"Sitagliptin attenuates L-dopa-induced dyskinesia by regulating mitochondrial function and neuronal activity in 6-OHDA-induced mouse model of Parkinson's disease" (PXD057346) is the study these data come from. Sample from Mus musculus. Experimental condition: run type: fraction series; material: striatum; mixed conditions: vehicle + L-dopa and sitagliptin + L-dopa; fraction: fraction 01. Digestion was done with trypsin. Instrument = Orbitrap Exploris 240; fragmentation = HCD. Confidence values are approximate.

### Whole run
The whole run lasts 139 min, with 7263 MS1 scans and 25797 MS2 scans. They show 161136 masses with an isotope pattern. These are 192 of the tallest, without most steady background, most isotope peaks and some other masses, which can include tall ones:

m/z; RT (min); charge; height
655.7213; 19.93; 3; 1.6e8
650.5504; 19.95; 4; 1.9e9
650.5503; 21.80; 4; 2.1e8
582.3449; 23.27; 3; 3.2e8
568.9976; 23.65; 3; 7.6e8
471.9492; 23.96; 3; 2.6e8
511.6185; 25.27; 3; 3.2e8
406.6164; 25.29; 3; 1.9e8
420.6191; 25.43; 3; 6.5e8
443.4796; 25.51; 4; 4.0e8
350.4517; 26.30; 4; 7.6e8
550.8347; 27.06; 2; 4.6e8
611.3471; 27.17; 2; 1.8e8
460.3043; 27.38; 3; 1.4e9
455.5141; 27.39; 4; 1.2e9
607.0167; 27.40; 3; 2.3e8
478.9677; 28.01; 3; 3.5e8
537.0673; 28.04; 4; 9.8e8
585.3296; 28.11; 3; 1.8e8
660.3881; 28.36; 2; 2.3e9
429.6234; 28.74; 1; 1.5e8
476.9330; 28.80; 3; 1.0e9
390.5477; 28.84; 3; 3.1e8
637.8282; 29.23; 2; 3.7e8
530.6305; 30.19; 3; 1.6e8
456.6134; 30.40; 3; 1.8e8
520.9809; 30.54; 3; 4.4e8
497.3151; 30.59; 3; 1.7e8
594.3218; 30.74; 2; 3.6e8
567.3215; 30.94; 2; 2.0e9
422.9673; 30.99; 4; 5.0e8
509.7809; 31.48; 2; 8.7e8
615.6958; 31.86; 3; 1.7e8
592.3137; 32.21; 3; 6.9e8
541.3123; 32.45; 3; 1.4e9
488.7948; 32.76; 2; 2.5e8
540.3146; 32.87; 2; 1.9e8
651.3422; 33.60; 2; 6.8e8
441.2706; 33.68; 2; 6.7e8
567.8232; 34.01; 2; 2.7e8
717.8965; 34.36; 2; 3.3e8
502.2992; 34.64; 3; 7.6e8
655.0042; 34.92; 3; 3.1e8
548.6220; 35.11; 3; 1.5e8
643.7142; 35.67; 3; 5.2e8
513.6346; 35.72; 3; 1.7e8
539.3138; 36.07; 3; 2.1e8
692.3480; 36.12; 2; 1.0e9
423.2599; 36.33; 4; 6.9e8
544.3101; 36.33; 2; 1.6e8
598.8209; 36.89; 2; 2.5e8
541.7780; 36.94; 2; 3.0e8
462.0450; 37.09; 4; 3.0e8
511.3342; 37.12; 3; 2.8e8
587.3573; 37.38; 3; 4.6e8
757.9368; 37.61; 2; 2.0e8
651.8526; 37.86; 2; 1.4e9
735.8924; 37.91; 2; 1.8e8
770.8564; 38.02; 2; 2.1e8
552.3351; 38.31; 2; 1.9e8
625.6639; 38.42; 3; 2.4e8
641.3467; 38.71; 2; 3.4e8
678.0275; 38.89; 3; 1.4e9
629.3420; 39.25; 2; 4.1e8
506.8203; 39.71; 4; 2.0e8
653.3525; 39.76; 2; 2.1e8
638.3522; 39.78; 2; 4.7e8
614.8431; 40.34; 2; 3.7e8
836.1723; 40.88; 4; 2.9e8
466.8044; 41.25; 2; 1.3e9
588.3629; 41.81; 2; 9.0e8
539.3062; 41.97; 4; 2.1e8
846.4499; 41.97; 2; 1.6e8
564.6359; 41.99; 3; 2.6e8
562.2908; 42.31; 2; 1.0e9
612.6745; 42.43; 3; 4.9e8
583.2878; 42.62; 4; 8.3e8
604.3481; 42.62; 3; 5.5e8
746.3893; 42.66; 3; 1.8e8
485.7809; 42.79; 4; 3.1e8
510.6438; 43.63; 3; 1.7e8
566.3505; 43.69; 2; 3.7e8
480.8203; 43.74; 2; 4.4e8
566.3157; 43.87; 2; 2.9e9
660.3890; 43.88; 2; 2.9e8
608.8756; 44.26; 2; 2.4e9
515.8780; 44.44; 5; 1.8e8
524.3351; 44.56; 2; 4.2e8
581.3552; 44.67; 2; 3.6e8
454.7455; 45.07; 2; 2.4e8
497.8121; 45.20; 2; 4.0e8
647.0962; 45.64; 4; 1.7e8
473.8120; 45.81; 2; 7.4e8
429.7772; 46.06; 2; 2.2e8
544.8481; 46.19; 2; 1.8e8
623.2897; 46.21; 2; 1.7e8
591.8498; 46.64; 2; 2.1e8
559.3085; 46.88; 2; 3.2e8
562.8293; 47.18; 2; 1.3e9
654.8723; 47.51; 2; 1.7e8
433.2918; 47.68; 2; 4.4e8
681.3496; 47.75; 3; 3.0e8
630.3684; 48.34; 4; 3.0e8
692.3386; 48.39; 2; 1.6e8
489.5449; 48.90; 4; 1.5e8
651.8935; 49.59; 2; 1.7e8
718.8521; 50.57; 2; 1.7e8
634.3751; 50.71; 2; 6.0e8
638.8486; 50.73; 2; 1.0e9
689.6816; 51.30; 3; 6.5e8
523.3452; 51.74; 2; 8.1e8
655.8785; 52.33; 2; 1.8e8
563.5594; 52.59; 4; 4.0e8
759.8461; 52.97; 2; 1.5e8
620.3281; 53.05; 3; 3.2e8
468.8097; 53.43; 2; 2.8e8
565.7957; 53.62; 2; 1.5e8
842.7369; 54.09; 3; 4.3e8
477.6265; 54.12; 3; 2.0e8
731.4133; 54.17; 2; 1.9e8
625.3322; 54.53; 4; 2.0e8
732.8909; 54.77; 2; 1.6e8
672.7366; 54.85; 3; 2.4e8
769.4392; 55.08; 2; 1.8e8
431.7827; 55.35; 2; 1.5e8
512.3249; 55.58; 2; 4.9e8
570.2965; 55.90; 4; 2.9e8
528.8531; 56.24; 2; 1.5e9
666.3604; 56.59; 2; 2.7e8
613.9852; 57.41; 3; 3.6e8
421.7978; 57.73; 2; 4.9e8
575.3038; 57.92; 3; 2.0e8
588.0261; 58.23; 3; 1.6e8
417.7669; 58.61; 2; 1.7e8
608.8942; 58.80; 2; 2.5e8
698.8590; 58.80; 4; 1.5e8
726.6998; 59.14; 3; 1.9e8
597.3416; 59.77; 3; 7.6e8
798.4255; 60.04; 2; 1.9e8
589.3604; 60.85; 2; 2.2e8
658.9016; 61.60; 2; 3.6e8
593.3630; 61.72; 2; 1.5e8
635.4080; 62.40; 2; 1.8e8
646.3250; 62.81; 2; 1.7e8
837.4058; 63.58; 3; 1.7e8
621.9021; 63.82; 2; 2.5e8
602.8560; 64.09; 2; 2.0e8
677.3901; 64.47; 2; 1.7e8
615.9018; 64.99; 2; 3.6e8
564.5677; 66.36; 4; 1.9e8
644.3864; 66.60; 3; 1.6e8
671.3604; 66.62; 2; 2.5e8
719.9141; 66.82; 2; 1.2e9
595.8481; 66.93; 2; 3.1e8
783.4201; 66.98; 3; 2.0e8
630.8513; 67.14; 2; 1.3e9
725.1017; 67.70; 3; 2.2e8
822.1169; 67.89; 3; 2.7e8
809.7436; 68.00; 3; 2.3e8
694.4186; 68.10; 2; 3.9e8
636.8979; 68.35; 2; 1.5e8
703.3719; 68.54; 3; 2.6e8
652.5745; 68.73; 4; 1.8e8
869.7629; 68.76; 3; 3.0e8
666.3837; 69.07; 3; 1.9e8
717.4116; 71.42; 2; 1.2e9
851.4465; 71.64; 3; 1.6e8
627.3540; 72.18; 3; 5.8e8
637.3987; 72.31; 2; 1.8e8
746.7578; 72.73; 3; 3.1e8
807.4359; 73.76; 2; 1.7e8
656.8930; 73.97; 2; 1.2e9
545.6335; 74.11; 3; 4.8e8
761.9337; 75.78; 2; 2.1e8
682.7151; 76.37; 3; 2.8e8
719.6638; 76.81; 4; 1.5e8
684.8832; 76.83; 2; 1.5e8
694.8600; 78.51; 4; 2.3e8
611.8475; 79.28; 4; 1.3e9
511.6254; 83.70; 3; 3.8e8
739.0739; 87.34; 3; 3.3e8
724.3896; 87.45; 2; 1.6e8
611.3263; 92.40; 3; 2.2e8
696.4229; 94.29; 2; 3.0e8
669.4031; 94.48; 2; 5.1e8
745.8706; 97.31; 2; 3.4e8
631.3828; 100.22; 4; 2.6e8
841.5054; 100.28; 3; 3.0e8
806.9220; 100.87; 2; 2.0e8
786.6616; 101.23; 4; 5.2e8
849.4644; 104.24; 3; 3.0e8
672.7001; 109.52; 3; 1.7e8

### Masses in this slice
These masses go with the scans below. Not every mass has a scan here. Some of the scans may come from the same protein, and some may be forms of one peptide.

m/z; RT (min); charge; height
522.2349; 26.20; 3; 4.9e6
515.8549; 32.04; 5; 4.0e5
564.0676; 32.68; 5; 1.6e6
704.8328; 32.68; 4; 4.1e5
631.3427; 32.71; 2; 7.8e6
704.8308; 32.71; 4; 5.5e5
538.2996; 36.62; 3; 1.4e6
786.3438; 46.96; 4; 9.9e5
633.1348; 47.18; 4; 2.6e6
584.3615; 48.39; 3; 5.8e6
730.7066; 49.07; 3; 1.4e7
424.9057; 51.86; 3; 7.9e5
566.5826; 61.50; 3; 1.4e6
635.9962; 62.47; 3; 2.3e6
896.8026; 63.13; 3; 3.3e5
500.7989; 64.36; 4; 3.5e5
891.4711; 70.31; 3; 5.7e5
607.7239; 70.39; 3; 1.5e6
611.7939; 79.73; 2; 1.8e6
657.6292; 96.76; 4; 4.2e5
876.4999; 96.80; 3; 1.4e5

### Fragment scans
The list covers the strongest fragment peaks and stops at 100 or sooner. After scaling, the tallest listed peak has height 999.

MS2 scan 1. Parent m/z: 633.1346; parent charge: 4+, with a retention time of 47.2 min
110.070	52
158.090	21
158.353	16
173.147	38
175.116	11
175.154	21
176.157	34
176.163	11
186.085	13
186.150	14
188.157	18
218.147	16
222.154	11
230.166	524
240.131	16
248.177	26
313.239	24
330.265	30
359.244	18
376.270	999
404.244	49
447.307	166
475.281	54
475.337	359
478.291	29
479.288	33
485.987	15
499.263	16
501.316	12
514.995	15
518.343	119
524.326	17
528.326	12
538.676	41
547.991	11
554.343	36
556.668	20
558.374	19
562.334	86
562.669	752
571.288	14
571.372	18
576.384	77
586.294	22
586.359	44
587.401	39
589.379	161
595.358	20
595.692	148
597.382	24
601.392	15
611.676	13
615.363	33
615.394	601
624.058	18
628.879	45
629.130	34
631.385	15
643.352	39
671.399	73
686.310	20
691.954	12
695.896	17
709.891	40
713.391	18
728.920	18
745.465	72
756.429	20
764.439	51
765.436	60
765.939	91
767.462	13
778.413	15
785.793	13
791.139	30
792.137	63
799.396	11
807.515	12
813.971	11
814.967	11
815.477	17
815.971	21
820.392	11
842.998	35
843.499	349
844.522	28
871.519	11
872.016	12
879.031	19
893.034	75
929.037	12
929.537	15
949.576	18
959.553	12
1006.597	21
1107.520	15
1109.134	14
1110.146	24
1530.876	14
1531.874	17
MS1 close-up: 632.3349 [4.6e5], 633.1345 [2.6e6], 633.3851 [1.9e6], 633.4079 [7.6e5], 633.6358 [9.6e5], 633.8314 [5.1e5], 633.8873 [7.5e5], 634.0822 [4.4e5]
Ion assignments: 376.270 y1 +K[TMT6plex], 447.307 y2 +A, 518.343 y3 +A, 745.465 y5 +IN, 959.553 y7 +DV, 691.954 b7++, 524.326 b9+++ +TS, 843.499 b10++ +D, 562.669 b10+++, 893.034 b11++ +V, 595.692 b11+++, 949.576 b12++ +I, 1006.597 b13++ +N, 671.399 b13+++, 359.244 y1-NH3, 501.316 y3-NH3, 615.363 y4-NH3, 628.879 p-NH3++++, 158.090 internal-NA-CO, 186.085 internal-NA, 230.166 whole tag, 629.130 p-NH3++++ iso1
Interpretation: [TMT6plex]-GK[TMT6plex]GPLK[TMT6plex]NTSDVINAAK[TMT6plex]
Conf.: high, 99%
From: Catenin alpha-2 (Ctnna2, Q61301)

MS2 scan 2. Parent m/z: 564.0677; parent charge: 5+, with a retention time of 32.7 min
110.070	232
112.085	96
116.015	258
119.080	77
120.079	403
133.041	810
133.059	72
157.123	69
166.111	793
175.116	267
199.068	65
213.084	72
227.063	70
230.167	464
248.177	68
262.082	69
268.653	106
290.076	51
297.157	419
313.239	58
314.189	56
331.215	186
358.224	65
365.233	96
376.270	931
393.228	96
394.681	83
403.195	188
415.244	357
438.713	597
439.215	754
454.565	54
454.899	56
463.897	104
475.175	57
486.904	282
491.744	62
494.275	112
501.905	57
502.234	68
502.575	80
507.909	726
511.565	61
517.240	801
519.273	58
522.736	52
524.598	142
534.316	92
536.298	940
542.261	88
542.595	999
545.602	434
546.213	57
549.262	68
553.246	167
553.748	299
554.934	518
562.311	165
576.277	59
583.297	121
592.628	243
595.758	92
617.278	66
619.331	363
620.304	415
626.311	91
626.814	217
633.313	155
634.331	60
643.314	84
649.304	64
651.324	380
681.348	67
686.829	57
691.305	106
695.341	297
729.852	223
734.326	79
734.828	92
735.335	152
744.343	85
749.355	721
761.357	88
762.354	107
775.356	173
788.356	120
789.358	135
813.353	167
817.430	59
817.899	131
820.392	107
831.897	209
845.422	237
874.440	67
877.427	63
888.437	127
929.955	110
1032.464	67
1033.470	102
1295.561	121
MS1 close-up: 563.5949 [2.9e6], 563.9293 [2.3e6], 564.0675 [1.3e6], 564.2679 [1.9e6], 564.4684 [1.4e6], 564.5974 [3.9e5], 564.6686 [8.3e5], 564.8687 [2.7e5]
Ion assignments: 376.270 y1 +K[TMT6plex], 536.298 y2 +C[Carbamidomethyl], 268.653 y2++, 651.324 y3 +D, 358.224 b2 +[TMT6plex]-GA, 415.244 b3 +G, 562.311 b4 +F, 619.331 b5 +G, 845.422 b7 +PE, 491.744 b8++ +H, 626.814 b10++ +NR, 695.341 b11++ +H, 463.897 b11+++, 775.356 b12++ +C[Carbamidomethyl], 517.240 b12+++, 831.897 b13++ +L, 554.934 b13+++, 888.437 b14++ +L, 592.628 b14+++, 626.311 b15+++ +T, 519.273 y2-NH3, 633.313 y3-H2O, 762.354 y4-H2O, 686.829 b11-NH3++, 929.955 b15-H2O++, 534.316 a4, 817.430 a7, 110.070 imm. H, 112.085 imm. R-NH3, 120.079 imm. F, 133.041 imm. C(cam), 230.167 whole tag
Interpretation: [TMT6plex]-GAGFGPEHNRHC[Carbamidomethyl]LLTC[Carbamidomethyl]EDC[Carbamidomethyl]K[TMT6plex]
Conf.: high, 99%
From: OCIA domain-containing protein 2 (Ociad2, Q9D8W7)

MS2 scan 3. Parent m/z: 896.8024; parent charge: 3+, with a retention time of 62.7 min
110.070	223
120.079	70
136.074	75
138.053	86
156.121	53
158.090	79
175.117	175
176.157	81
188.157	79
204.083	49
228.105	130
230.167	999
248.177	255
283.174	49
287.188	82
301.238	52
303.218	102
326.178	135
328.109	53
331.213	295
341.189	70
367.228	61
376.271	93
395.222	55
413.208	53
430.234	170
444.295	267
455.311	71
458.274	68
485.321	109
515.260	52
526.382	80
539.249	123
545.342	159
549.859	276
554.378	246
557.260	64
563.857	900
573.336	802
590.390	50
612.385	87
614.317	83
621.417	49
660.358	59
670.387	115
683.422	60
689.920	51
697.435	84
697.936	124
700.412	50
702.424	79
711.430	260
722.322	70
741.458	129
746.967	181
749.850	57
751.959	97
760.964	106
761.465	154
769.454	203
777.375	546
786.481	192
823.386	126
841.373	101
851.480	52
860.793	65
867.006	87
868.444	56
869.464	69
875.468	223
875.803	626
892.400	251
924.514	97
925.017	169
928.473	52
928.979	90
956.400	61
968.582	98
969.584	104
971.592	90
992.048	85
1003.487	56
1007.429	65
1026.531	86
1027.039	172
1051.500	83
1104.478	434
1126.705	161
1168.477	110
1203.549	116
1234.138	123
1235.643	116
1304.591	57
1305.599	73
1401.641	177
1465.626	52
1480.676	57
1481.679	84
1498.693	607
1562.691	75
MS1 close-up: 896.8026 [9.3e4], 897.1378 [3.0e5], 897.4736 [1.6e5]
Ion assignments: 175.117 y1 +R, 430.234 y4 +SPA, 841.373 y7 +YM[Oxidation]T, 956.400 y8 +D, 1168.477 y10 +PN[Deamidated], 1562.691 y14, 331.213 b1 +[TMT6plex]-T, 444.295 b2 +L, 573.336 b3 +E, 670.387 b4 +P, 769.454 b5 +V, 1126.705 b6 +K[TMT6plex], 563.857 b6++, 612.385 b7++ +P, 711.430 b9++ +PT, 760.964 b10++ +V, 867.006 b12++ +PN[Deamidated], 924.514 b13++ +D, 158.090 y1-NH3, 326.178 y3-NH3, 413.208 y4-NH3, 614.317 y6-CH4SO, 777.375 y7-CH4SO, 892.400 y8-CH4SO, 1007.429 y9-CH4SO, 1104.478 y10-CH4SO, 1203.549 y11-CH4SO, 1304.591 y12-CH4SO, 1401.641 y13-CH4SO, 1498.693 y14-CH4SO, 702.424 b9-H2O++, 751.959 b10-H2O++, 303.218 a1, 545.342 a3, 741.458 a5, 875.468 p-CH4SO+++, 328.109 internal-PN[Deamidated]D, 395.222 internal-PPTV, 554.378 internal-PVK[TMT6plex], 683.422 internal-EPVK[TMT6plex], 136.074 imm. Y, 230.167 whole tag, 761.465 b10++ iso1, 875.803 p-CH4SO+++ iso1, 925.017 b13++ iso1, 1305.599 y12-CH4SO iso1
Interpretation: [TMT6plex]-TLEPVK[TMT6plex]PPTVPN[Deamidated]DYM[Oxidation]TSPAR
Conf.: high, 98%
From: Abl interactor 1 (Abi1, Q8CBW3)

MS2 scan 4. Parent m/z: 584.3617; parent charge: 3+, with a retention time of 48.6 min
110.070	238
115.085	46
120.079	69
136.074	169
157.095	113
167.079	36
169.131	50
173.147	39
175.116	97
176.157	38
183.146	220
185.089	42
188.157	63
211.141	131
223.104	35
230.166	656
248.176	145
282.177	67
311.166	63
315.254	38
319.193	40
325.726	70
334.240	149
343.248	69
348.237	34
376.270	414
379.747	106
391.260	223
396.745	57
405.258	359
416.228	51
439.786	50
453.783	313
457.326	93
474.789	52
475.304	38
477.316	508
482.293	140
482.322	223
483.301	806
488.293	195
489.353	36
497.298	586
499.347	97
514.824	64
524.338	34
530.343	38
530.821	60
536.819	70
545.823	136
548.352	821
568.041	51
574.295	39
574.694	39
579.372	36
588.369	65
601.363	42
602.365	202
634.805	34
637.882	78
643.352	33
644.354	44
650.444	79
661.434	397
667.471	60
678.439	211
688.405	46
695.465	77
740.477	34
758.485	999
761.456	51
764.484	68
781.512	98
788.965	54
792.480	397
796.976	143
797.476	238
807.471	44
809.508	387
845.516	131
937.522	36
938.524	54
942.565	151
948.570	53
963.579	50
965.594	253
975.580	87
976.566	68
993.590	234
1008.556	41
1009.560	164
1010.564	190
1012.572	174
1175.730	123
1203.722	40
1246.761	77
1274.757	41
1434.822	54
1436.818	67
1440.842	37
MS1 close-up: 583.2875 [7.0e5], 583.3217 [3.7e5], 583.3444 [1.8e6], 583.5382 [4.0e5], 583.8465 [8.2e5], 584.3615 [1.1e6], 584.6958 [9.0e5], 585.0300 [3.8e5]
Ion assignments: 376.270 y1 +K[TMT6plex], 477.316 y2 +T, 548.352 y3 +A, 661.434 y4 +L, 758.485 y5 +P, 379.747 y5++, 845.516 y6 +S, 942.565 y7 +P, 343.248 b1 +[TMT6plex]-L, 499.347 b2 +R, 695.465 b4 +PV, 348.237 b4++, 809.508 b5 +N, 405.258 b5++, 453.783 b6++ +P, 993.590 b7 +S, 497.298 b7++, 545.823 b8++ +P, 1203.722 b9 +L, 602.365 b9++, 1274.757 b10 +A, 637.882 b10++, 688.405 b11++ +T, 530.343 y3-H2O, 740.477 y5-H2O, 482.322 b2-NH3, 579.372 b3-NH3, 678.439 b4-NH3, 792.480 b5-NH3, 396.745 b5-NH3++, 975.580 b7-H2O, 976.566 b7-NH3, 488.293 b7-H2O++, 536.819 b8-H2O++, 315.254 a1, 667.471 a4, 781.512 a5, 965.594 a7, 1175.730 a9, 1246.761 a10, 157.095 internal-PS-CO, 167.079 internal-PS-H2O, 183.146 internal-PL-CO, 185.089 internal-PS, 211.141 internal-PL, 282.177 internal-PLA, 311.166 internal-PVN, 230.166 whole tag
Interpretation: [TMT6plex]-LRPVNPSPLATK[TMT6plex]
Conf.: high, 99%
From: FMR1 autosomal homolog 2 (Fxr2, A0A991EKZ2)

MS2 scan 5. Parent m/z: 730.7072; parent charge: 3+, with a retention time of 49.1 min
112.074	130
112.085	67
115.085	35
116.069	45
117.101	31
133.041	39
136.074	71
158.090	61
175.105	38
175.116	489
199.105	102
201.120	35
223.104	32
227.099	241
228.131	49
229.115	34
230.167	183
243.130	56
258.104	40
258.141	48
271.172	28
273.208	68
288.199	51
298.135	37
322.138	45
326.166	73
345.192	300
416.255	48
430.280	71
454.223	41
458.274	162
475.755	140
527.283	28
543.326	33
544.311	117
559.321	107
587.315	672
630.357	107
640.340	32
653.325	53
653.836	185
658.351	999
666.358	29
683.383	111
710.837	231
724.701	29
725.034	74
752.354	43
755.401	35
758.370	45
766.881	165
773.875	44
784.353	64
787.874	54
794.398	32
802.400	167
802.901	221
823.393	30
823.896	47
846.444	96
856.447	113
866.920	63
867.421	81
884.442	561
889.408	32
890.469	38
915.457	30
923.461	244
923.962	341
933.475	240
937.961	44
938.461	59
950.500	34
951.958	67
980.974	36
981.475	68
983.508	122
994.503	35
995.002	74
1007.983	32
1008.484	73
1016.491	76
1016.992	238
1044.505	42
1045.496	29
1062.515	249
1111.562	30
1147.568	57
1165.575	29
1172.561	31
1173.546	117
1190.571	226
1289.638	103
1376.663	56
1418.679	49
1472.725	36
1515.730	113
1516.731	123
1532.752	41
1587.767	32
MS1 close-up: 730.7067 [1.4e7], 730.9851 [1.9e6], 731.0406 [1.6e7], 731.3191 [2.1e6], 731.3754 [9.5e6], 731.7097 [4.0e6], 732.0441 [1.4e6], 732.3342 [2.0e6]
Ion assignments: 175.116 y1 +R, 288.199 y2 +L, 416.255 y3 +Q, 544.311 y4 +Q, 950.500 y7 +SYR, 475.755 y7++, 653.836 y10++ +VQE, 1532.752 y12 +PE, 766.881 y12++, 802.400 y13++ +A, 866.920 y14++ +E, 923.461 y15++ +L, 345.192 b1 +[TMT6plex]-D, 458.274 b2 +L, 587.315 b3 +E, 658.351 b4 +A, 755.401 b5 +P, 884.442 b6 +E, 983.508 b7 +V, 1111.562 b8 +Q, 823.896 b12++, 951.958 b14++ +QQ, 158.090 y1-NH3, 271.172 y2-NH3, 527.283 y4-NH3, 683.383 y5-NH3, 846.444 y6-NH3, 933.475 y7-NH3, 1062.515 y8-NH3, 1190.571 y9-NH3, 1289.638 y10-NH3, 1418.679 y11-NH3, 1515.730 y12-NH3, 758.370 y12-NH3++, 640.340 b4-H2O, 430.280 a2, 559.321 a3, 630.357 a4, 856.447 a6, 724.701 p-H2O+++, 725.034 p-NH3+++, 199.105 internal-PE-CO, 201.120 internal-EV-CO, 227.099 internal-PE, 228.131 internal-VQ, 229.115 internal-EV, 243.130 internal-LE, 258.104 internal-QE, 298.135 internal-EAP, 326.166 internal-PEV, 454.223 internal-PEVQ, 112.085 imm. R-NH3, 136.074 imm. Y, 230.167 whole tag, 802.901 y13++ iso1, 867.421 y14++ iso1, 923.962 y15++ iso1, 1516.731 y12-NH3 iso1
Interpretation: [TMT6plex]-DLEAPEVQESYRQQLR
Conf.: high, 99%
From: Large proline-rich protein BAG6 (Bag6, Q9Z1R2)

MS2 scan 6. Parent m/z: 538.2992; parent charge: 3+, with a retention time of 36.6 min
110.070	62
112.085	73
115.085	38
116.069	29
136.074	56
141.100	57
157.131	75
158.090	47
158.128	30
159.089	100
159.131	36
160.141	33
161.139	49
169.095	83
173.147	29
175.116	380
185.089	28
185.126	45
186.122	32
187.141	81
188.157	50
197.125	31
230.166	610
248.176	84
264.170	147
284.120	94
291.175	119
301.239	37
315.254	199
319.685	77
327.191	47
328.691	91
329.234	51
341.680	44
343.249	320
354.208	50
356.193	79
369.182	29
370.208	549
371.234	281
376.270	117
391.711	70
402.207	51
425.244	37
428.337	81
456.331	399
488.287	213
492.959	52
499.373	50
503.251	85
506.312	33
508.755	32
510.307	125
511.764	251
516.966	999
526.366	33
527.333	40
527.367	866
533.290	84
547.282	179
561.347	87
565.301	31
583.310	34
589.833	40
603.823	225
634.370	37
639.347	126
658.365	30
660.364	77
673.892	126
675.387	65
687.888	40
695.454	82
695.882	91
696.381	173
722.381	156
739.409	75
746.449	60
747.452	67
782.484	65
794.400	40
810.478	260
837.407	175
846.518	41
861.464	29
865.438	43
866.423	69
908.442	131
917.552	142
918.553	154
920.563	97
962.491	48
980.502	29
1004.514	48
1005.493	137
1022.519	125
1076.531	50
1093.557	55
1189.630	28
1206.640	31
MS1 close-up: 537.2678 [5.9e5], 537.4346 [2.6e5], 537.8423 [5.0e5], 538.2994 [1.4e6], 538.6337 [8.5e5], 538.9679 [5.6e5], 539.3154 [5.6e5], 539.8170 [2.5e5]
Ion assignments: 175.116 y1 +R, 371.234 y3 +PV, 186.122 y3++, 527.333 y4 +R, 264.170 y4++, 328.691 y5++ +E, 402.207 y6++ +M[Oxidation], 343.249 b1 +[TMT6plex]-I, 456.331 b2 +I, 527.367 b3 +A, 695.454 b5 +PA, 810.478 b6 +N[Deamidated], 158.090 y1-NH3, 354.208 y3-NH3, 510.307 y4-NH3, 639.347 y5-NH3, 319.685 y5-H2O++, 739.409 y6-CH4SO, 370.208 y6-CH4SO++, 1022.519 y9-CH4SO, 1093.557 y10-CH4SO, 1206.640 y11-CH4SO, 315.254 a1, 428.337 a2, 499.373 a3, 782.484 a6, 516.966 p-CH4SO+++, 284.120 internal-PAN[Deamidated], 112.085 imm. R-NH3, 230.166 whole tag
Interpretation: [TMT6plex]-IIAPAN[Deamidated]M[Oxidation]ERPVR
Conf.: high, 99%
From: Abl interactor 1 (Abi1, Q8CBW3)

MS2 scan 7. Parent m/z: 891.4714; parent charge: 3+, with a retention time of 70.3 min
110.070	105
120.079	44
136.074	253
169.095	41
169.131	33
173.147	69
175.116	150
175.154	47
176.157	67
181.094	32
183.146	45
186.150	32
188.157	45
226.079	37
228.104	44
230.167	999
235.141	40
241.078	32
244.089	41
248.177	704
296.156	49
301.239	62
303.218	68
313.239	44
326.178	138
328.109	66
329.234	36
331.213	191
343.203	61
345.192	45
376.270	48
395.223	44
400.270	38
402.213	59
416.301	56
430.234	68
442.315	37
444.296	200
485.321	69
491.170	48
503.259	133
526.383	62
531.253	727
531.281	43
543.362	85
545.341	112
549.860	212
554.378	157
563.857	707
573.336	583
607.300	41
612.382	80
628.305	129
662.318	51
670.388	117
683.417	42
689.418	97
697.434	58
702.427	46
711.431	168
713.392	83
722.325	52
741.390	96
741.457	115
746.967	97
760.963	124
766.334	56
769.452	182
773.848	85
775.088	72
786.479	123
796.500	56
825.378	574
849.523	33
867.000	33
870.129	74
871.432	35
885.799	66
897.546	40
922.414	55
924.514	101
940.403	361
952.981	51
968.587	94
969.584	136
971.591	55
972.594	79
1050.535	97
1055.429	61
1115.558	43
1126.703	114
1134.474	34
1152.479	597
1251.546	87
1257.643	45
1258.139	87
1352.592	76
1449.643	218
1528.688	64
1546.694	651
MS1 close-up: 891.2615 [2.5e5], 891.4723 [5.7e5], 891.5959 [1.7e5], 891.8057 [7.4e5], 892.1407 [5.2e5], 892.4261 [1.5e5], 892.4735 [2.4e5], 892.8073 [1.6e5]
Against scan 3, this peptide measures about 15.99 Da lighter. The peaks in common include scan 3's b6++, b7++, b9++, b10++, b12++, b13++, y1 and y4. Shifted by that mass: scan 3's y7 to 825.378, y8 to 940.403, y10 to 1152.479, y14 to 1546.694.
Ion assignments: 175.116 y1 +R, 343.203 y3 +PA, 430.234 y4 +S, 531.281 y5 +T, 662.318 y6 +M, 825.378 y7 +Y, 940.403 y8 +D, 1055.429 y9 +N[Deamidated], 1152.479 y10 +P, 1251.546 y11 +V, 1352.592 y12 +T, 1449.643 y13 +P, 1546.694 y14 +P, 773.848 y14++, 1050.535 y17++ +PVK[TMT6plex], 331.213 b1 +[TMT6plex]-T, 444.296 b2 +L, 573.336 b3 +E, 670.388 b4 +P, 769.452 b5 +V, 1126.703 b6 +K[TMT6plex], 563.857 b6++, 612.382 b7++ +P, 711.431 b9++ +PT, 760.963 b10++ +V, 867.000 b12++ +PN[Deamidated], 924.514 b13++ +D, 326.178 y3-NH3, 1134.474 y10-H2O, 1528.688 y14-H2O, 702.427 b9-H2O++, 303.218 a1, 416.301 a2, 545.341 a3, 741.457 a5, 885.799 p-NH3+++, 169.095 internal-PA, 296.156 internal-PPT, 328.109 internal-PN[Deamidated]D, 395.223 internal-PPTV, 491.170 internal-PN[Deamidated]DY, 554.378 internal-PVK[TMT6plex], 607.300 internal-PPTVPN[Deamidated], 683.417 internal-EPVK[TMT6plex], 849.523 internal-PVK[TMT6plex]PPT, 136.074 imm. Y, 230.167 whole tag
Interpretation: [TMT6plex]-TLEPVK[TMT6plex]PPTVPN[Deamidated]DYMTSPAR
Conf.: high, 99%
From: Abl interactor 1 (Abi1, Q8CBW3)

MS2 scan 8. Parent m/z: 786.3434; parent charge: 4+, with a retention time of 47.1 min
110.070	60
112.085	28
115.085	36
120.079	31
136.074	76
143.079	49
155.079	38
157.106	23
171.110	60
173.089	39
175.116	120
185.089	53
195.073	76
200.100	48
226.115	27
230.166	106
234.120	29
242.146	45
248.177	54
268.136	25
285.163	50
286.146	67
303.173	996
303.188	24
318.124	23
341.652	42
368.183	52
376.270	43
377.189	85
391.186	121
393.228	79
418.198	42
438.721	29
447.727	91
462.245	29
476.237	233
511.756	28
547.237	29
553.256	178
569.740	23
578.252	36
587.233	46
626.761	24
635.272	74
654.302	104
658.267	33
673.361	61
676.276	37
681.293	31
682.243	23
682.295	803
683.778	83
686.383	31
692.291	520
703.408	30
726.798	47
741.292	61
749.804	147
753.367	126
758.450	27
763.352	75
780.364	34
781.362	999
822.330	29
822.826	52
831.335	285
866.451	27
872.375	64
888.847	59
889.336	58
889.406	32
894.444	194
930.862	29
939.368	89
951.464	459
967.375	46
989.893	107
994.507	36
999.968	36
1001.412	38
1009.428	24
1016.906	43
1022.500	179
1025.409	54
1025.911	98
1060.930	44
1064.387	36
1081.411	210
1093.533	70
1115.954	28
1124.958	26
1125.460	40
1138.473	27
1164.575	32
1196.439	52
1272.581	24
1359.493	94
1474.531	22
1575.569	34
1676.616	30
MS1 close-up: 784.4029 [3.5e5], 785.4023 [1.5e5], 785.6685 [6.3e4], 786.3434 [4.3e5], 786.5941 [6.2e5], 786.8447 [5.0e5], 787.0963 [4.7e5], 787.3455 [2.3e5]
Ion assignments: 175.116 y1 +R, 303.173 y2 +Q, 418.198 y3 +D, 547.237 y4 +E, 676.276 y5 +E, 889.406 y7 +GR, 578.252 y9++ +HE, 635.272 y10++ +N, 692.291 y11++ +N, 749.804 y12++ +N[Deamidated], 831.335 y13++ +Y, 888.847 y14++ +D, 939.368 y15++ +T, 989.893 y16++ +T, 1025.409 y17++ +A, 1060.930 y18++ +A, 1124.958 y20++ +GA, 393.228 b1 +[TMT6plex]-Y, 553.256 b2 +C[Carbamidomethyl], 682.295 b3 +E, 781.362 b4 +V, 894.444 b5 +L, 951.464 b6 +G, 1022.500 b7 +A, 1093.533 b8 +A, 1164.575 b9 +A, 157.106 y1-H2O, 285.163 y2-H2O, 286.146 y2-NH3, 658.267 y5-H2O, 872.375 y7-NH3, 1001.412 y8-NH3, 1138.473 y9-NH3, 569.740 y9-NH3++, 626.761 y10-NH3++, 683.778 y11-NH3++, 741.292 y12-NH3++, 822.330 y13-H2O++, 822.826 y13-NH3++, 930.862 y15-NH3++, 1016.906 y17-NH3++, 1115.954 y20-H2O++, 763.352 b4-H2O, 654.302 a3, 753.367 a4, 866.451 a5, 994.507 a7, 115.085 internal-AA-CO, 143.079 internal-AA, 155.079 internal-AT-H2O, 171.110 internal-LG, 173.089 internal-AT, 200.100 internal-GAA, 242.146 internal-LGA, 318.124 internal-TTD, 110.070 imm. H, 112.085 imm. R-NH3, 136.074 imm. Y, 230.166 whole tag, 1025.911 y17++ iso1, 1125.460 y20++ iso1
Interpretation: [TMT6plex]-YC[Carbamidomethyl]EVLGAAATTDYN[Deamidated]NNHEGREEDQR
Conf.: fairly high, 95%
From: Large proline-rich protein BAG6 (Bag6, Q9Z1R2)

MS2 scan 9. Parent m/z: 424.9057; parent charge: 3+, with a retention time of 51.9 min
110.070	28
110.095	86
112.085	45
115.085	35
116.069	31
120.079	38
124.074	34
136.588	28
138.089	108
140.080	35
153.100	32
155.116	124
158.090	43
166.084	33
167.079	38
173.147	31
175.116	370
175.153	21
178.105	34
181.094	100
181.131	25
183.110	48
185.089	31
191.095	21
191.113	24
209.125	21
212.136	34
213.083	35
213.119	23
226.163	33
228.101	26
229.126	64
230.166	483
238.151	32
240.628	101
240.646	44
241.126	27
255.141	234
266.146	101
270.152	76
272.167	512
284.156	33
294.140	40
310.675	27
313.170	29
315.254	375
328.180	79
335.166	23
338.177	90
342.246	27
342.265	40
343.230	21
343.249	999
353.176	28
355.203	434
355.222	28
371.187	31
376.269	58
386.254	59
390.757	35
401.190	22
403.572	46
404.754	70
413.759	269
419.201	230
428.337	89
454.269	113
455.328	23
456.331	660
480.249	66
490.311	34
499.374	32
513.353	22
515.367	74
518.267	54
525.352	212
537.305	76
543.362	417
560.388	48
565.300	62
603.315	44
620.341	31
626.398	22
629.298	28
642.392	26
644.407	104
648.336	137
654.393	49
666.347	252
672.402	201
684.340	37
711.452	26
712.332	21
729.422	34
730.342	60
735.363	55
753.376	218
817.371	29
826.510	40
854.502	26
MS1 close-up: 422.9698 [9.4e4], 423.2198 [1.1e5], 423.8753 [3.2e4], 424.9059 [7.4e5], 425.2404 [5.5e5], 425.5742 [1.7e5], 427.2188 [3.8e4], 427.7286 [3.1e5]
Ion assignments: 175.116 y1 +R, 272.167 y2 +P, 136.588 y2++, 419.201 y3 +M[Oxidation], 518.267 y4 +V, 730.342 y6 +ET[Dehydrated], 817.371 y7 +S, 343.249 b1 +[TMT6plex]-L, 456.331 b2 +L, 543.362 b3 +S, 672.402 b4 +E, 854.502 b6 +T[Dehydrated]V, 158.090 y1-NH3, 255.141 y2-NH3, 355.203 y3-CH4SO, 401.190 y3-H2O, 454.269 y4-CH4SO, 537.305 y5-CH4SO, 666.347 y6-CH4SO, 712.332 y6-H2O, 753.376 y7-CH4SO, 525.352 b3-H2O, 654.393 b4-H2O, 315.254 a1, 428.337 a2, 515.367 a3, 644.407 a4, 826.510 a6, 403.572 p-CH4SO+++, 155.116 internal-T[Dehydrated]V-CO, 183.110 internal-T[Dehydrated]V, 185.089 internal-ET[Dehydrated]-CO, 213.083 internal-ET[Dehydrated], 112.085 imm. R-NH3, 230.166 whole tag
Interpretation: [TMT6plex]-LLSET[Dehydrated]VM[Oxidation]PR
Conf.: fairly high, 90%
From: Catenin alpha-2 (Ctnna2, Q61301)

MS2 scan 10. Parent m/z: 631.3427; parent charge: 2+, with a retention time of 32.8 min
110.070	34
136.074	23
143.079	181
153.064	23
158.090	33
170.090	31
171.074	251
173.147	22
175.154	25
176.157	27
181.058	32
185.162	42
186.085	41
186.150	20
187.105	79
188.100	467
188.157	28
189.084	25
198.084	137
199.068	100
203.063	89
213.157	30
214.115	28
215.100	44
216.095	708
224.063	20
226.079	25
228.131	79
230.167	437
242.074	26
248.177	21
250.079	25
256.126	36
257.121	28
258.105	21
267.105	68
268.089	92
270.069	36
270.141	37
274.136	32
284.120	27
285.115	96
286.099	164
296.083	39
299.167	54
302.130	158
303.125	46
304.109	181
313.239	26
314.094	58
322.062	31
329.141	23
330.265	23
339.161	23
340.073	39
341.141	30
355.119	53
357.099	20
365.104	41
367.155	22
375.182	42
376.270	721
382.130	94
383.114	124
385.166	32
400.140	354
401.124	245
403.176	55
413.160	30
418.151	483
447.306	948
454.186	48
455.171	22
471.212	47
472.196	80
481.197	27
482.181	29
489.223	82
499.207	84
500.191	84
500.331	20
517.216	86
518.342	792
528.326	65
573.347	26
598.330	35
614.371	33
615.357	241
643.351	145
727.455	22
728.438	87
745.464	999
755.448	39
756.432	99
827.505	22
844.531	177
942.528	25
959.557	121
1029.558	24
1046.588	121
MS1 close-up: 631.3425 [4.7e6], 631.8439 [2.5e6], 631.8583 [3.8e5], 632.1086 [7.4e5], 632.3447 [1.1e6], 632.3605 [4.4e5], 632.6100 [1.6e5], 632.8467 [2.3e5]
Against scan 1, the neutral mass is about 1267.84 Da lighter. The peaks in common include scan 1's y1, y2, y3, y5 and y7.
Ion assignments: 376.270 y1 +K[TMT6plex], 447.306 y2 +A, 518.342 y3 +A, 745.464 y5 +IN, 844.531 y6 +V, 959.557 y7 +D, 1046.588 y8 +S, 216.095 b2 +NT, 303.125 b3 +S, 418.151 b4 +D, 517.216 b5 +V, 500.331 y3-H2O, 614.371 y4-H2O, 615.357 y4-NH3, 728.438 y5-NH3, 827.505 y6-NH3, 942.528 y7-NH3, 1029.558 y8-NH3, 198.084 b2-H2O, 199.068 b2-NH3, 285.115 b3-H2O, 286.099 b3-NH3, 400.140 b4-H2O, 401.124 b4-NH3, 499.207 b5-H2O, 500.191 b5-NH3, 188.100 a2, 489.223 a5, 143.079 internal-AA, 158.090 internal-NA-CO, 171.074 internal-TS-H2O, 185.162 internal-VI-CO, 186.085 internal-NA, 187.105 internal-DV-CO, 189.084 internal-TS, 203.063 internal-SD, 213.157 internal-VI, 215.100 internal-DV, 228.131 internal-IN, 257.121 internal-NAA, 284.120 internal-SDV-H2O, 299.167 internal-INA, 302.130 internal-SDV, 304.109 internal-TSD, 403.176 internal-TSDV, 230.167 whole tag
Interpretation: NTSDVINAAK[TMT6plex]
Conf.: high, 99%
From: Catenin alpha-2 (Ctnna2, Q61301)

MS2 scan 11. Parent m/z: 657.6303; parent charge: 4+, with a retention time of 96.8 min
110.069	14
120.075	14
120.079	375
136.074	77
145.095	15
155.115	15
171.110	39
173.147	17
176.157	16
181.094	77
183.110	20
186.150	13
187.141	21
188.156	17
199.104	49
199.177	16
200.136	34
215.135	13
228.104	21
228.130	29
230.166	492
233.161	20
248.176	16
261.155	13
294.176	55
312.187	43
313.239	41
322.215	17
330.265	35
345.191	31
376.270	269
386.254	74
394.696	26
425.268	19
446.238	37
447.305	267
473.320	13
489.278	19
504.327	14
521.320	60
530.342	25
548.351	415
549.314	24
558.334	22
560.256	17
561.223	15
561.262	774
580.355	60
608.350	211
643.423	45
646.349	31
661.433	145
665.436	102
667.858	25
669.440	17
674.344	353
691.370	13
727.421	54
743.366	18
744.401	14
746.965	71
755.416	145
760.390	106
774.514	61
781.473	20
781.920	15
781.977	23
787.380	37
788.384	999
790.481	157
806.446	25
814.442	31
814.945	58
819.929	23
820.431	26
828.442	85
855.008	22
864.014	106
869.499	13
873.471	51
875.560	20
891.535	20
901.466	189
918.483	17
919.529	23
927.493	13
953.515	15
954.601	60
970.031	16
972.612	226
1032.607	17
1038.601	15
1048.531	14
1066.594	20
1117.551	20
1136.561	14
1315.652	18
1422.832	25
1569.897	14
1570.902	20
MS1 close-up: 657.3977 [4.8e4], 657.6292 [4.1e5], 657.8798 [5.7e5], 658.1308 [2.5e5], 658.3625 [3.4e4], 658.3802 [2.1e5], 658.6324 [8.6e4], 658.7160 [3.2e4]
Ion assignments: 376.270 y1 +K[TMT6plex], 447.305 y2 +A, 548.351 y3 +T, 661.433 y4 +L, 774.514 y5 +L, 875.560 y6 +T, 972.612 y7 +P, 665.436 y8++ +K[TMT6plex], 746.965 y9++ +Y, 790.481 y10++ +S, 864.014 y11++ +F, 345.191 b1 +[TMT6plex]-D, 446.238 b2 +T, 561.262 b3 +D, 674.344 b4 +I, 788.384 b5 +N, 901.466 b6 +I, 1048.531 b7 +F, 828.442 b10++ +SYK[TMT6plex], 927.493 b12++ +PT, 530.342 y3-H2O, 643.423 y4-H2O, 322.215 y4-H2O++, 954.601 y7-H2O, 781.473 y10-H2O++, 855.008 y11-H2O++, 1117.551 b8-H2O, 819.929 b10-NH3++, 918.483 b12-H2O++, 646.349 a4, 760.390 a5, 873.471 a6, 171.110 internal-PT-CO, 181.094 internal-PT-H2O, 187.141 internal-TL-CO, 199.104 internal-PT, 200.136 internal-IN-CO, 215.135 internal-TL, 228.130 internal-IN, 233.161 internal-IF-CO, 261.155 internal-IF, 294.176 internal-PTL-H2O, 312.187 internal-PTL, 425.268 internal-PTLL, 521.320 internal-YK[TMT6plex], 608.350 internal-SYK[TMT6plex], 669.440 internal-K[TMT6plex]PTL, 755.416 internal-FSYK[TMT6plex], 120.079 imm. F, 136.074 imm. Y, 230.166 whole tag, 781.977 y10-H2O++ iso1, 820.431 b10-NH3++ iso1
Interpretation: [TMT6plex]-DTDINIFSYK[TMT6plex]PTLLTAK[TMT6plex]
Conf.: high, 99%
From: Cap-specific mRNA (nucleoside-2'-O-)-methyltransferase 1 (Cmtr1, Q9DBC3)

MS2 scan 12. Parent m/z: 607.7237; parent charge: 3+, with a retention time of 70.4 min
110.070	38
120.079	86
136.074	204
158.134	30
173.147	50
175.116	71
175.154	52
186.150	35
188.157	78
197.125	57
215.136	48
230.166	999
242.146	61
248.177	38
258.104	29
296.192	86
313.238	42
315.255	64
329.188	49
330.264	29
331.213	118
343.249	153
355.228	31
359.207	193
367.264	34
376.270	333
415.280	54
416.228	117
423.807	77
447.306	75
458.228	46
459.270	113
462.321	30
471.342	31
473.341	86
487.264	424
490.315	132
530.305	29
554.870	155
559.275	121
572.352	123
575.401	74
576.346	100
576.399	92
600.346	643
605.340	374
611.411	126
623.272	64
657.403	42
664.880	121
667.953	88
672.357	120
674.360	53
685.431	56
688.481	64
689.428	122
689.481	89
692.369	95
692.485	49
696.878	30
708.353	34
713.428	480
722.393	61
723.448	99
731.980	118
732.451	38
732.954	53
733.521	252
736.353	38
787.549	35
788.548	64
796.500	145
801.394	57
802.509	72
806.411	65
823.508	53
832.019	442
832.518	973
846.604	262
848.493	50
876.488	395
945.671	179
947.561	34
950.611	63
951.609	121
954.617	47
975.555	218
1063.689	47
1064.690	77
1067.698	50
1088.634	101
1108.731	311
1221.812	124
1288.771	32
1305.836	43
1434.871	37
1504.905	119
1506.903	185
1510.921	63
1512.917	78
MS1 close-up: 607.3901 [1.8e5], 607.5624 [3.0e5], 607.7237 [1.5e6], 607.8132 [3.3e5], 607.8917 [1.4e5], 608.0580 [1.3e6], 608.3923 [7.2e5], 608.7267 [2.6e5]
Ion assignments: 376.270 y1 +K[TMT6plex], 733.521 y2 +K[TMT6plex], 367.264 y2++, 846.604 y3 +I, 423.807 y3++, 945.671 y4 +V, 473.341 y4++, 1108.731 y5 +Y, 554.870 y5++, 1221.812 y6 +I, 611.411 y6++, 667.953 y7++ +I, 731.980 y9++ +GA, 359.207 b1 +[TMT6plex]-E, 416.228 b2 +G, 487.264 b3 +A, 600.346 b4 +I, 713.428 b5 +I, 876.488 b6 +Y, 975.555 b7 +V, 1088.634 b8 +I, 723.448 b9++ +K[TMT6plex], 331.213 a1, 459.270 a3, 572.352 a4, 685.431 a5, 848.493 a6, 947.561 a7, 242.146 internal-GAI, 355.228 internal-GAII, 471.342 internal-IK[TMT6plex], 136.074 imm. Y, 230.166 whole tag
Interpretation: [TMT6plex]-EGAIIYVIK[TMT6plex]K[TMT6plex]
Conf.: high, 99%
From: Abl interactor 1 (Abi1, Q8CBW3) (or a close relative)

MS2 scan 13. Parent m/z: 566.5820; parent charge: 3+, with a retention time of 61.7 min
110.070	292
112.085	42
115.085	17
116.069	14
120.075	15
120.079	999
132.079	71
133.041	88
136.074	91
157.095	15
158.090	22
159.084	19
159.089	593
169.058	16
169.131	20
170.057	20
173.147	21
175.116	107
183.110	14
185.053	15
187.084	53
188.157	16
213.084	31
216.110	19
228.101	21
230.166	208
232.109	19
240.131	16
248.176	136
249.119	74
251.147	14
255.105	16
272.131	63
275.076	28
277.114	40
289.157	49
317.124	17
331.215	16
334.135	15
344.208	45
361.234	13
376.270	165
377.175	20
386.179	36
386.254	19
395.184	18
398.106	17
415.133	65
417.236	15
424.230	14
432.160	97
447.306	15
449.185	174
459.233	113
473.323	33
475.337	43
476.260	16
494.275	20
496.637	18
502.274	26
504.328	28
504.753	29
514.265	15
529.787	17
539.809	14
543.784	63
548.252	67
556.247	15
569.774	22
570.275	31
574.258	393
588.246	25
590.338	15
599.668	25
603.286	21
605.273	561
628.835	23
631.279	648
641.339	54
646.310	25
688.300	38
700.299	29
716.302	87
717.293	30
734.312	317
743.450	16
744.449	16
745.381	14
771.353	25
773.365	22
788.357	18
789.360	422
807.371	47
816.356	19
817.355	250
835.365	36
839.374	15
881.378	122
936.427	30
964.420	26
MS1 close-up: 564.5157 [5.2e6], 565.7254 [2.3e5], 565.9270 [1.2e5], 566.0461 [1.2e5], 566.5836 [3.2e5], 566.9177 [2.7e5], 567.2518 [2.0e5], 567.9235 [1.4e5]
Ion assignments: 175.116 y1 +R, 289.157 y2 +N, 449.185 y3 +C[Carbamidomethyl], 548.252 y4 +V, 605.273 y5 +G, 734.312 y6 +E, 881.378 y7 +F, 344.208 b1 +[TMT6plex]-N, 459.233 b2 +D, 574.258 b3 +D, 631.279 b4 +G, 817.355 b5 +W, 964.420 b6 +F, 158.090 y1-NH3, 272.131 y2-NH3, 432.160 y3-NH3, 588.246 y5-NH3, 716.302 y6-H2O, 717.293 y6-NH3, 556.247 b3-H2O, 603.286 a4, 789.360 a5, 936.427 a6, 157.095 internal-GV, 249.119 internal-FE-CO, 275.076 internal-C[Carbamidomethyl]N, 277.114 internal-FE, 317.124 internal-GVC[Carbamidomethyl], 334.135 internal-FEG, 112.085 imm. R-NH3, 120.079 imm. F, 133.041 imm. C(cam), 159.089 imm. W, 230.166 whole tag
Interpretation: [TMT6plex]-NDDGWFEGVC[Carbamidomethyl]NR
Conf.: high, 99%
From: Abl interactor 1 (Abi1, Q8CBW3)

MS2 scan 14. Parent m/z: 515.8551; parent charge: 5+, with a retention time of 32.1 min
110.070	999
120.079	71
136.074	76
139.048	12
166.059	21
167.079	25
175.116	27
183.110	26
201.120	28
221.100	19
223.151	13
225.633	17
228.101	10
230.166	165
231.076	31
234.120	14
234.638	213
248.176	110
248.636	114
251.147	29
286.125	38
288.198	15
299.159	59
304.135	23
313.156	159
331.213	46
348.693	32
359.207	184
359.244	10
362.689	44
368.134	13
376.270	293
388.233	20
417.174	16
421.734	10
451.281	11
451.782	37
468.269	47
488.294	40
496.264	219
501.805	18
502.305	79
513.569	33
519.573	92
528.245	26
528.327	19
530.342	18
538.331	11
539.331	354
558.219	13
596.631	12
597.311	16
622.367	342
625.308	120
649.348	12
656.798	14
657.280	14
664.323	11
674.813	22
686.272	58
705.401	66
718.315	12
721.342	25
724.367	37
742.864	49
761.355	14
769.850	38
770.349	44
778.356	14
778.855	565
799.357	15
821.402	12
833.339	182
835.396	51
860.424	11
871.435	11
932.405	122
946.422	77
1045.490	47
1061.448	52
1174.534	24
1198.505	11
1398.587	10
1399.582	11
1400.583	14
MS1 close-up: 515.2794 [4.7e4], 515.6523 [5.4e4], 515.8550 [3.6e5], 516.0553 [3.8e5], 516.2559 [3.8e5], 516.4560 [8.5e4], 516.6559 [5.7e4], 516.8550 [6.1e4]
Ion assignments: 376.270 y1 +K[TMT6plex], 539.331 y2 +Y, 622.367 y3 +T[Dehydrated], 359.207 b1 +[TMT6plex]-E, 496.264 b2 +H, 248.636 b2++, 625.308 b3 +E, 313.156 b3++, 724.367 b4 +V, 362.689 b4++, 871.435 b5 +F, 664.323 b9++, 721.342 b10++ +N, 778.855 b11++ +D, 519.573 b11+++, 835.396 b12++ +L, 359.244 y1-NH3, 705.401 y4-CH4SO, 769.850 b11-H2O++, 770.349 b11-NH3++, 331.213 a1, 468.269 a2, 597.311 a3, 223.151 internal-LH-CO, 231.076 internal-M[Oxidation]T[Dehydrated], 251.147 internal-LH, 368.134 internal-HM[Oxidation]T[Dehydrated], 110.070 imm. H, 120.079 imm. F, 136.074 imm. Y, 230.166 whole tag
Interpretation: [TMT6plex]-EHEVFQRDGNDLHM[Oxidation]T[Dehydrated]YK[TMT6plex]
Conf.: fairly high, 90%
From: DnaJ homolog subfamily A member 2 (Dnaja2, Q9QYJ0)

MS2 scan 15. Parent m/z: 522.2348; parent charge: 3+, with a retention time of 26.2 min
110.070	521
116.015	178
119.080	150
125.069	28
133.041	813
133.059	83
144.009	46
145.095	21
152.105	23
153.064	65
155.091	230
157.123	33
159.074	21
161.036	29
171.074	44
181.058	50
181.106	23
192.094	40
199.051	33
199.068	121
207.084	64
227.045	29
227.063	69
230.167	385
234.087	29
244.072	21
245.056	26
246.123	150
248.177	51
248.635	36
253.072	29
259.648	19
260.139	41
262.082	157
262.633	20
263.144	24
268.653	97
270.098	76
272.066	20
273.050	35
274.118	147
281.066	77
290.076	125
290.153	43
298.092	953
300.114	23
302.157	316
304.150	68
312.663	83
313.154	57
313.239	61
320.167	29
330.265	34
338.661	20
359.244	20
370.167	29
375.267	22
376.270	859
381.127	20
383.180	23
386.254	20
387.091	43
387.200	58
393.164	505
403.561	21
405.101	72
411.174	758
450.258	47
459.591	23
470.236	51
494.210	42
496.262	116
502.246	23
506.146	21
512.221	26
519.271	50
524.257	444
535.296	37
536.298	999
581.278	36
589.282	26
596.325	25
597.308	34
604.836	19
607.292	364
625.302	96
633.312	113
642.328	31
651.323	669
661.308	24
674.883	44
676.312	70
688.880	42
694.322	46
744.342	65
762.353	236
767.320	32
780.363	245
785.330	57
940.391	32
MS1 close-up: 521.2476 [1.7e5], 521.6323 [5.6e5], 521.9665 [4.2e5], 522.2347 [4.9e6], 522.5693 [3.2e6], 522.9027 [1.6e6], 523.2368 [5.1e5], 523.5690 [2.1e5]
Relative to scan 2, the neutral mass is about 1251.62 Da lighter. The peaks in common include that scan's y1, y2, y2++ and y3. Shifted by that mass, divided by the ion's charge: scan 2's b14++ to 262.633 (b4++ here).
Ion assignments: 376.270 y1 +K[TMT6plex], 536.298 y2 +C[Carbamidomethyl], 268.653 y2++, 651.323 y3 +D, 780.363 y4 +E, 940.391 y5 +C[Carbamidomethyl], 298.092 b2 +HC[Carbamidomethyl], 411.174 b3 +L, 524.257 b4 +L, 262.633 b4++, 625.302 b5 +T, 313.154 b5++, 785.330 b6 +C[Carbamidomethyl], 359.244 y1-NH3, 519.271 y2-NH3, 260.139 y2-NH3++, 633.312 y3-H2O, 762.353 y4-H2O, 512.221 y6-H2O++, 393.164 b3-H2O, 607.292 b5-H2O, 304.150 b5-H2O++, 767.320 b6-H2O, 270.098 a2, 383.180 a3, 496.262 a4, 597.308 a5, 234.087 internal-TC[Carbamidomethyl]-CO, 244.072 internal-TC[Carbamidomethyl]-H2O, 246.123 internal-C[Carbamidomethyl]L-CO, 262.082 internal-TC[Carbamidomethyl], 272.066 internal-C[Carbamidomethyl]E-H2O, 274.118 internal-C[Carbamidomethyl]L, 290.076 internal-C[Carbamidomethyl]E, 387.091 internal-C[Carbamidomethyl]ED-H2O, 387.200 internal-C[Carbamidomethyl]LL, 405.101 internal-C[Carbamidomethyl]ED, 506.146 internal-TC[Carbamidomethyl]ED, 110.070 imm. H, 133.041 imm. C(cam), 230.167 whole tag
Interpretation: HC[Carbamidomethyl]LLTC[Carbamidomethyl]EDC[Carbamidomethyl]K[TMT6plex]
Conf.: high, 99%
From: OCIA domain-containing protein 2 (Ociad2, Q9D8W7)

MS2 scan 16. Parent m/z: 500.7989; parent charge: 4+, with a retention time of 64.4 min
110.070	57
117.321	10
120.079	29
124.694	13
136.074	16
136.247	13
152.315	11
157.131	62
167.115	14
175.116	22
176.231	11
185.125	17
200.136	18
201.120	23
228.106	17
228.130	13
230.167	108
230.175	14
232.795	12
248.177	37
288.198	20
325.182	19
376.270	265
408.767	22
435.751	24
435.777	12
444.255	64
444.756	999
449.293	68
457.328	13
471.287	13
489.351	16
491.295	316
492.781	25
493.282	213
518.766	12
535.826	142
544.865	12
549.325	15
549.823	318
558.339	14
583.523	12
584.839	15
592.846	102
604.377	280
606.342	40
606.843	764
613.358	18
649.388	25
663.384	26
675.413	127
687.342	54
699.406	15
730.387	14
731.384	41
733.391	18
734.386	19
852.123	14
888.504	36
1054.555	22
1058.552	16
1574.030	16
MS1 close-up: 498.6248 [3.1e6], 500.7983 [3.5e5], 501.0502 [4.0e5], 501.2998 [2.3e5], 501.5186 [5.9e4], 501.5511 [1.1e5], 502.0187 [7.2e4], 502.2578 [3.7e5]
Ion assignments: 376.270 y1 +K[TMT6plex], 491.295 y2 +D, 604.377 y3 +I, 675.413 y4 +A, 888.504 b4, 444.756 b4++, 493.282 b5++ +P, 549.823 b6++ +L, 606.843 b7++ +N, 663.384 b8++ +I, 435.751 b4-H2O++, 157.131 internal-IA-CO, 185.125 internal-IA, 200.136 internal-LN-CO, 228.130 internal-LN, 325.182 internal-PLN, 230.167 whole tag
Interpretation: [TMT6plex]-EK[TMT6plex]GDPLNIAIDK[TMT6plex]
Conf.: high, 99%
From: Catenin alpha-2 (Ctnna2, Q61301)

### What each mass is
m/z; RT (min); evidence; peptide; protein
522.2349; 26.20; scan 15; HC[Carbamidomethyl]LLTC[Carbamidomethyl]EDC[Carbamidomethyl]K[TMT6plex]; Ociad2
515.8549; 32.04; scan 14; [TMT6plex]-EHEVFQRDGNDLHM[Oxidation]T[Dehydrated]YK[TMT6plex]; Dnaja2
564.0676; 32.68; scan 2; [TMT6plex]-GAGFGPEHNRHC[Carbamidomethyl]LLTC[Carbamidomethyl]EDC[Carbamidomethyl]K[TMT6plex]; Ociad2
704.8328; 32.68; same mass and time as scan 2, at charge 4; [TMT6plex]-GAGFGPEHNRHC[Carbamidomethyl]LLTC[Carbamidomethyl]EDC[Carbamidomethyl]K[TMT6plex]; Ociad2
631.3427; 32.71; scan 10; NTSDVINAAK[TMT6plex]; Ctnna2
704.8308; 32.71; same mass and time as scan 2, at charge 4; [TMT6plex]-GAGFGPEHNRHC[Carbamidomethyl]LLTC[Carbamidomethyl]EDC[Carbamidomethyl]K[TMT6plex]; Ociad2
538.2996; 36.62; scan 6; [TMT6plex]-IIAPAN[Deamidated]M[Oxidation]ERPVR; Abi1
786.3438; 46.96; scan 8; [TMT6plex]-YC[Carbamidomethyl]EVLGAAATTDYN[Deamidated]NNHEGREEDQR; Bag6
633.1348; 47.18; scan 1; [TMT6plex]-GK[TMT6plex]GPLK[TMT6plex]NTSDVINAAK[TMT6plex]; Ctnna2
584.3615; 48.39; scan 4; [TMT6plex]-LRPVNPSPLATK[TMT6plex]; Fxr2
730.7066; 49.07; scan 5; [TMT6plex]-DLEAPEVQESYRQQLR; Bag6
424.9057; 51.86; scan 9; [TMT6plex]-LLSET[Dehydrated]VM[Oxidation]PR; Ctnna2
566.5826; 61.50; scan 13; [TMT6plex]-NDDGWFEGVC[Carbamidomethyl]NR; Abi1
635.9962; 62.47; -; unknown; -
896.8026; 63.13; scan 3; [TMT6plex]-TLEPVK[TMT6plex]PPTVPN[Deamidated]DYM[Oxidation]TSPAR; Abi1
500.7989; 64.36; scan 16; [TMT6plex]-EK[TMT6plex]GDPLNIAIDK[TMT6plex]; Ctnna2
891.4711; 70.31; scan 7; [TMT6plex]-TLEPVK[TMT6plex]PPTVPN[Deamidated]DYMTSPAR; Abi1
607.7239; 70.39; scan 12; [TMT6plex]-EGAIIYVIK[TMT6plex]K[TMT6plex]; Abi1 (or a close relative)
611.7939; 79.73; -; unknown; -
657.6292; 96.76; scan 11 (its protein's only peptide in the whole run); [TMT6plex]-DTDINIFSYK[TMT6plex]PTLLTAK[TMT6plex]; Cmtr1 (rests on one peptide)
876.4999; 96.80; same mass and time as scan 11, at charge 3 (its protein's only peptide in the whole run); [TMT6plex]-DTDINIFSYK[TMT6plex]PTLLTAK[TMT6plex]; Cmtr1 (rests on one peptide)

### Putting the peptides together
- Scans 1, 9, 10 and 16: 4 peptides of Catenin alpha-2 (Ctnna2, Q61301). These scans cover residues 357-368, 576-584 and 731-746 of its 953 residues.
- Scans 2 and 15: 2 peptides of OCIA domain-containing protein 2 (Ociad2, Q9D8W7). These scans cover residues 119-138 of its 154 residues.
- Scans 3, 6, 7, 12 and 13: 4 peptides of Abl interactor 1 (Abi1, Q8CBW3). These scans cover residues 124-135, 200-219 and 442-463 of its 481 residues. 1 of the peptides could also come from a close relative.
- Scans 5 and 8: 2 peptides of Large proline-rich protein BAG6 (Bag6, Q9Z1R2). These scans cover residues 298-322 and 1110-1125 of its 1154 residues.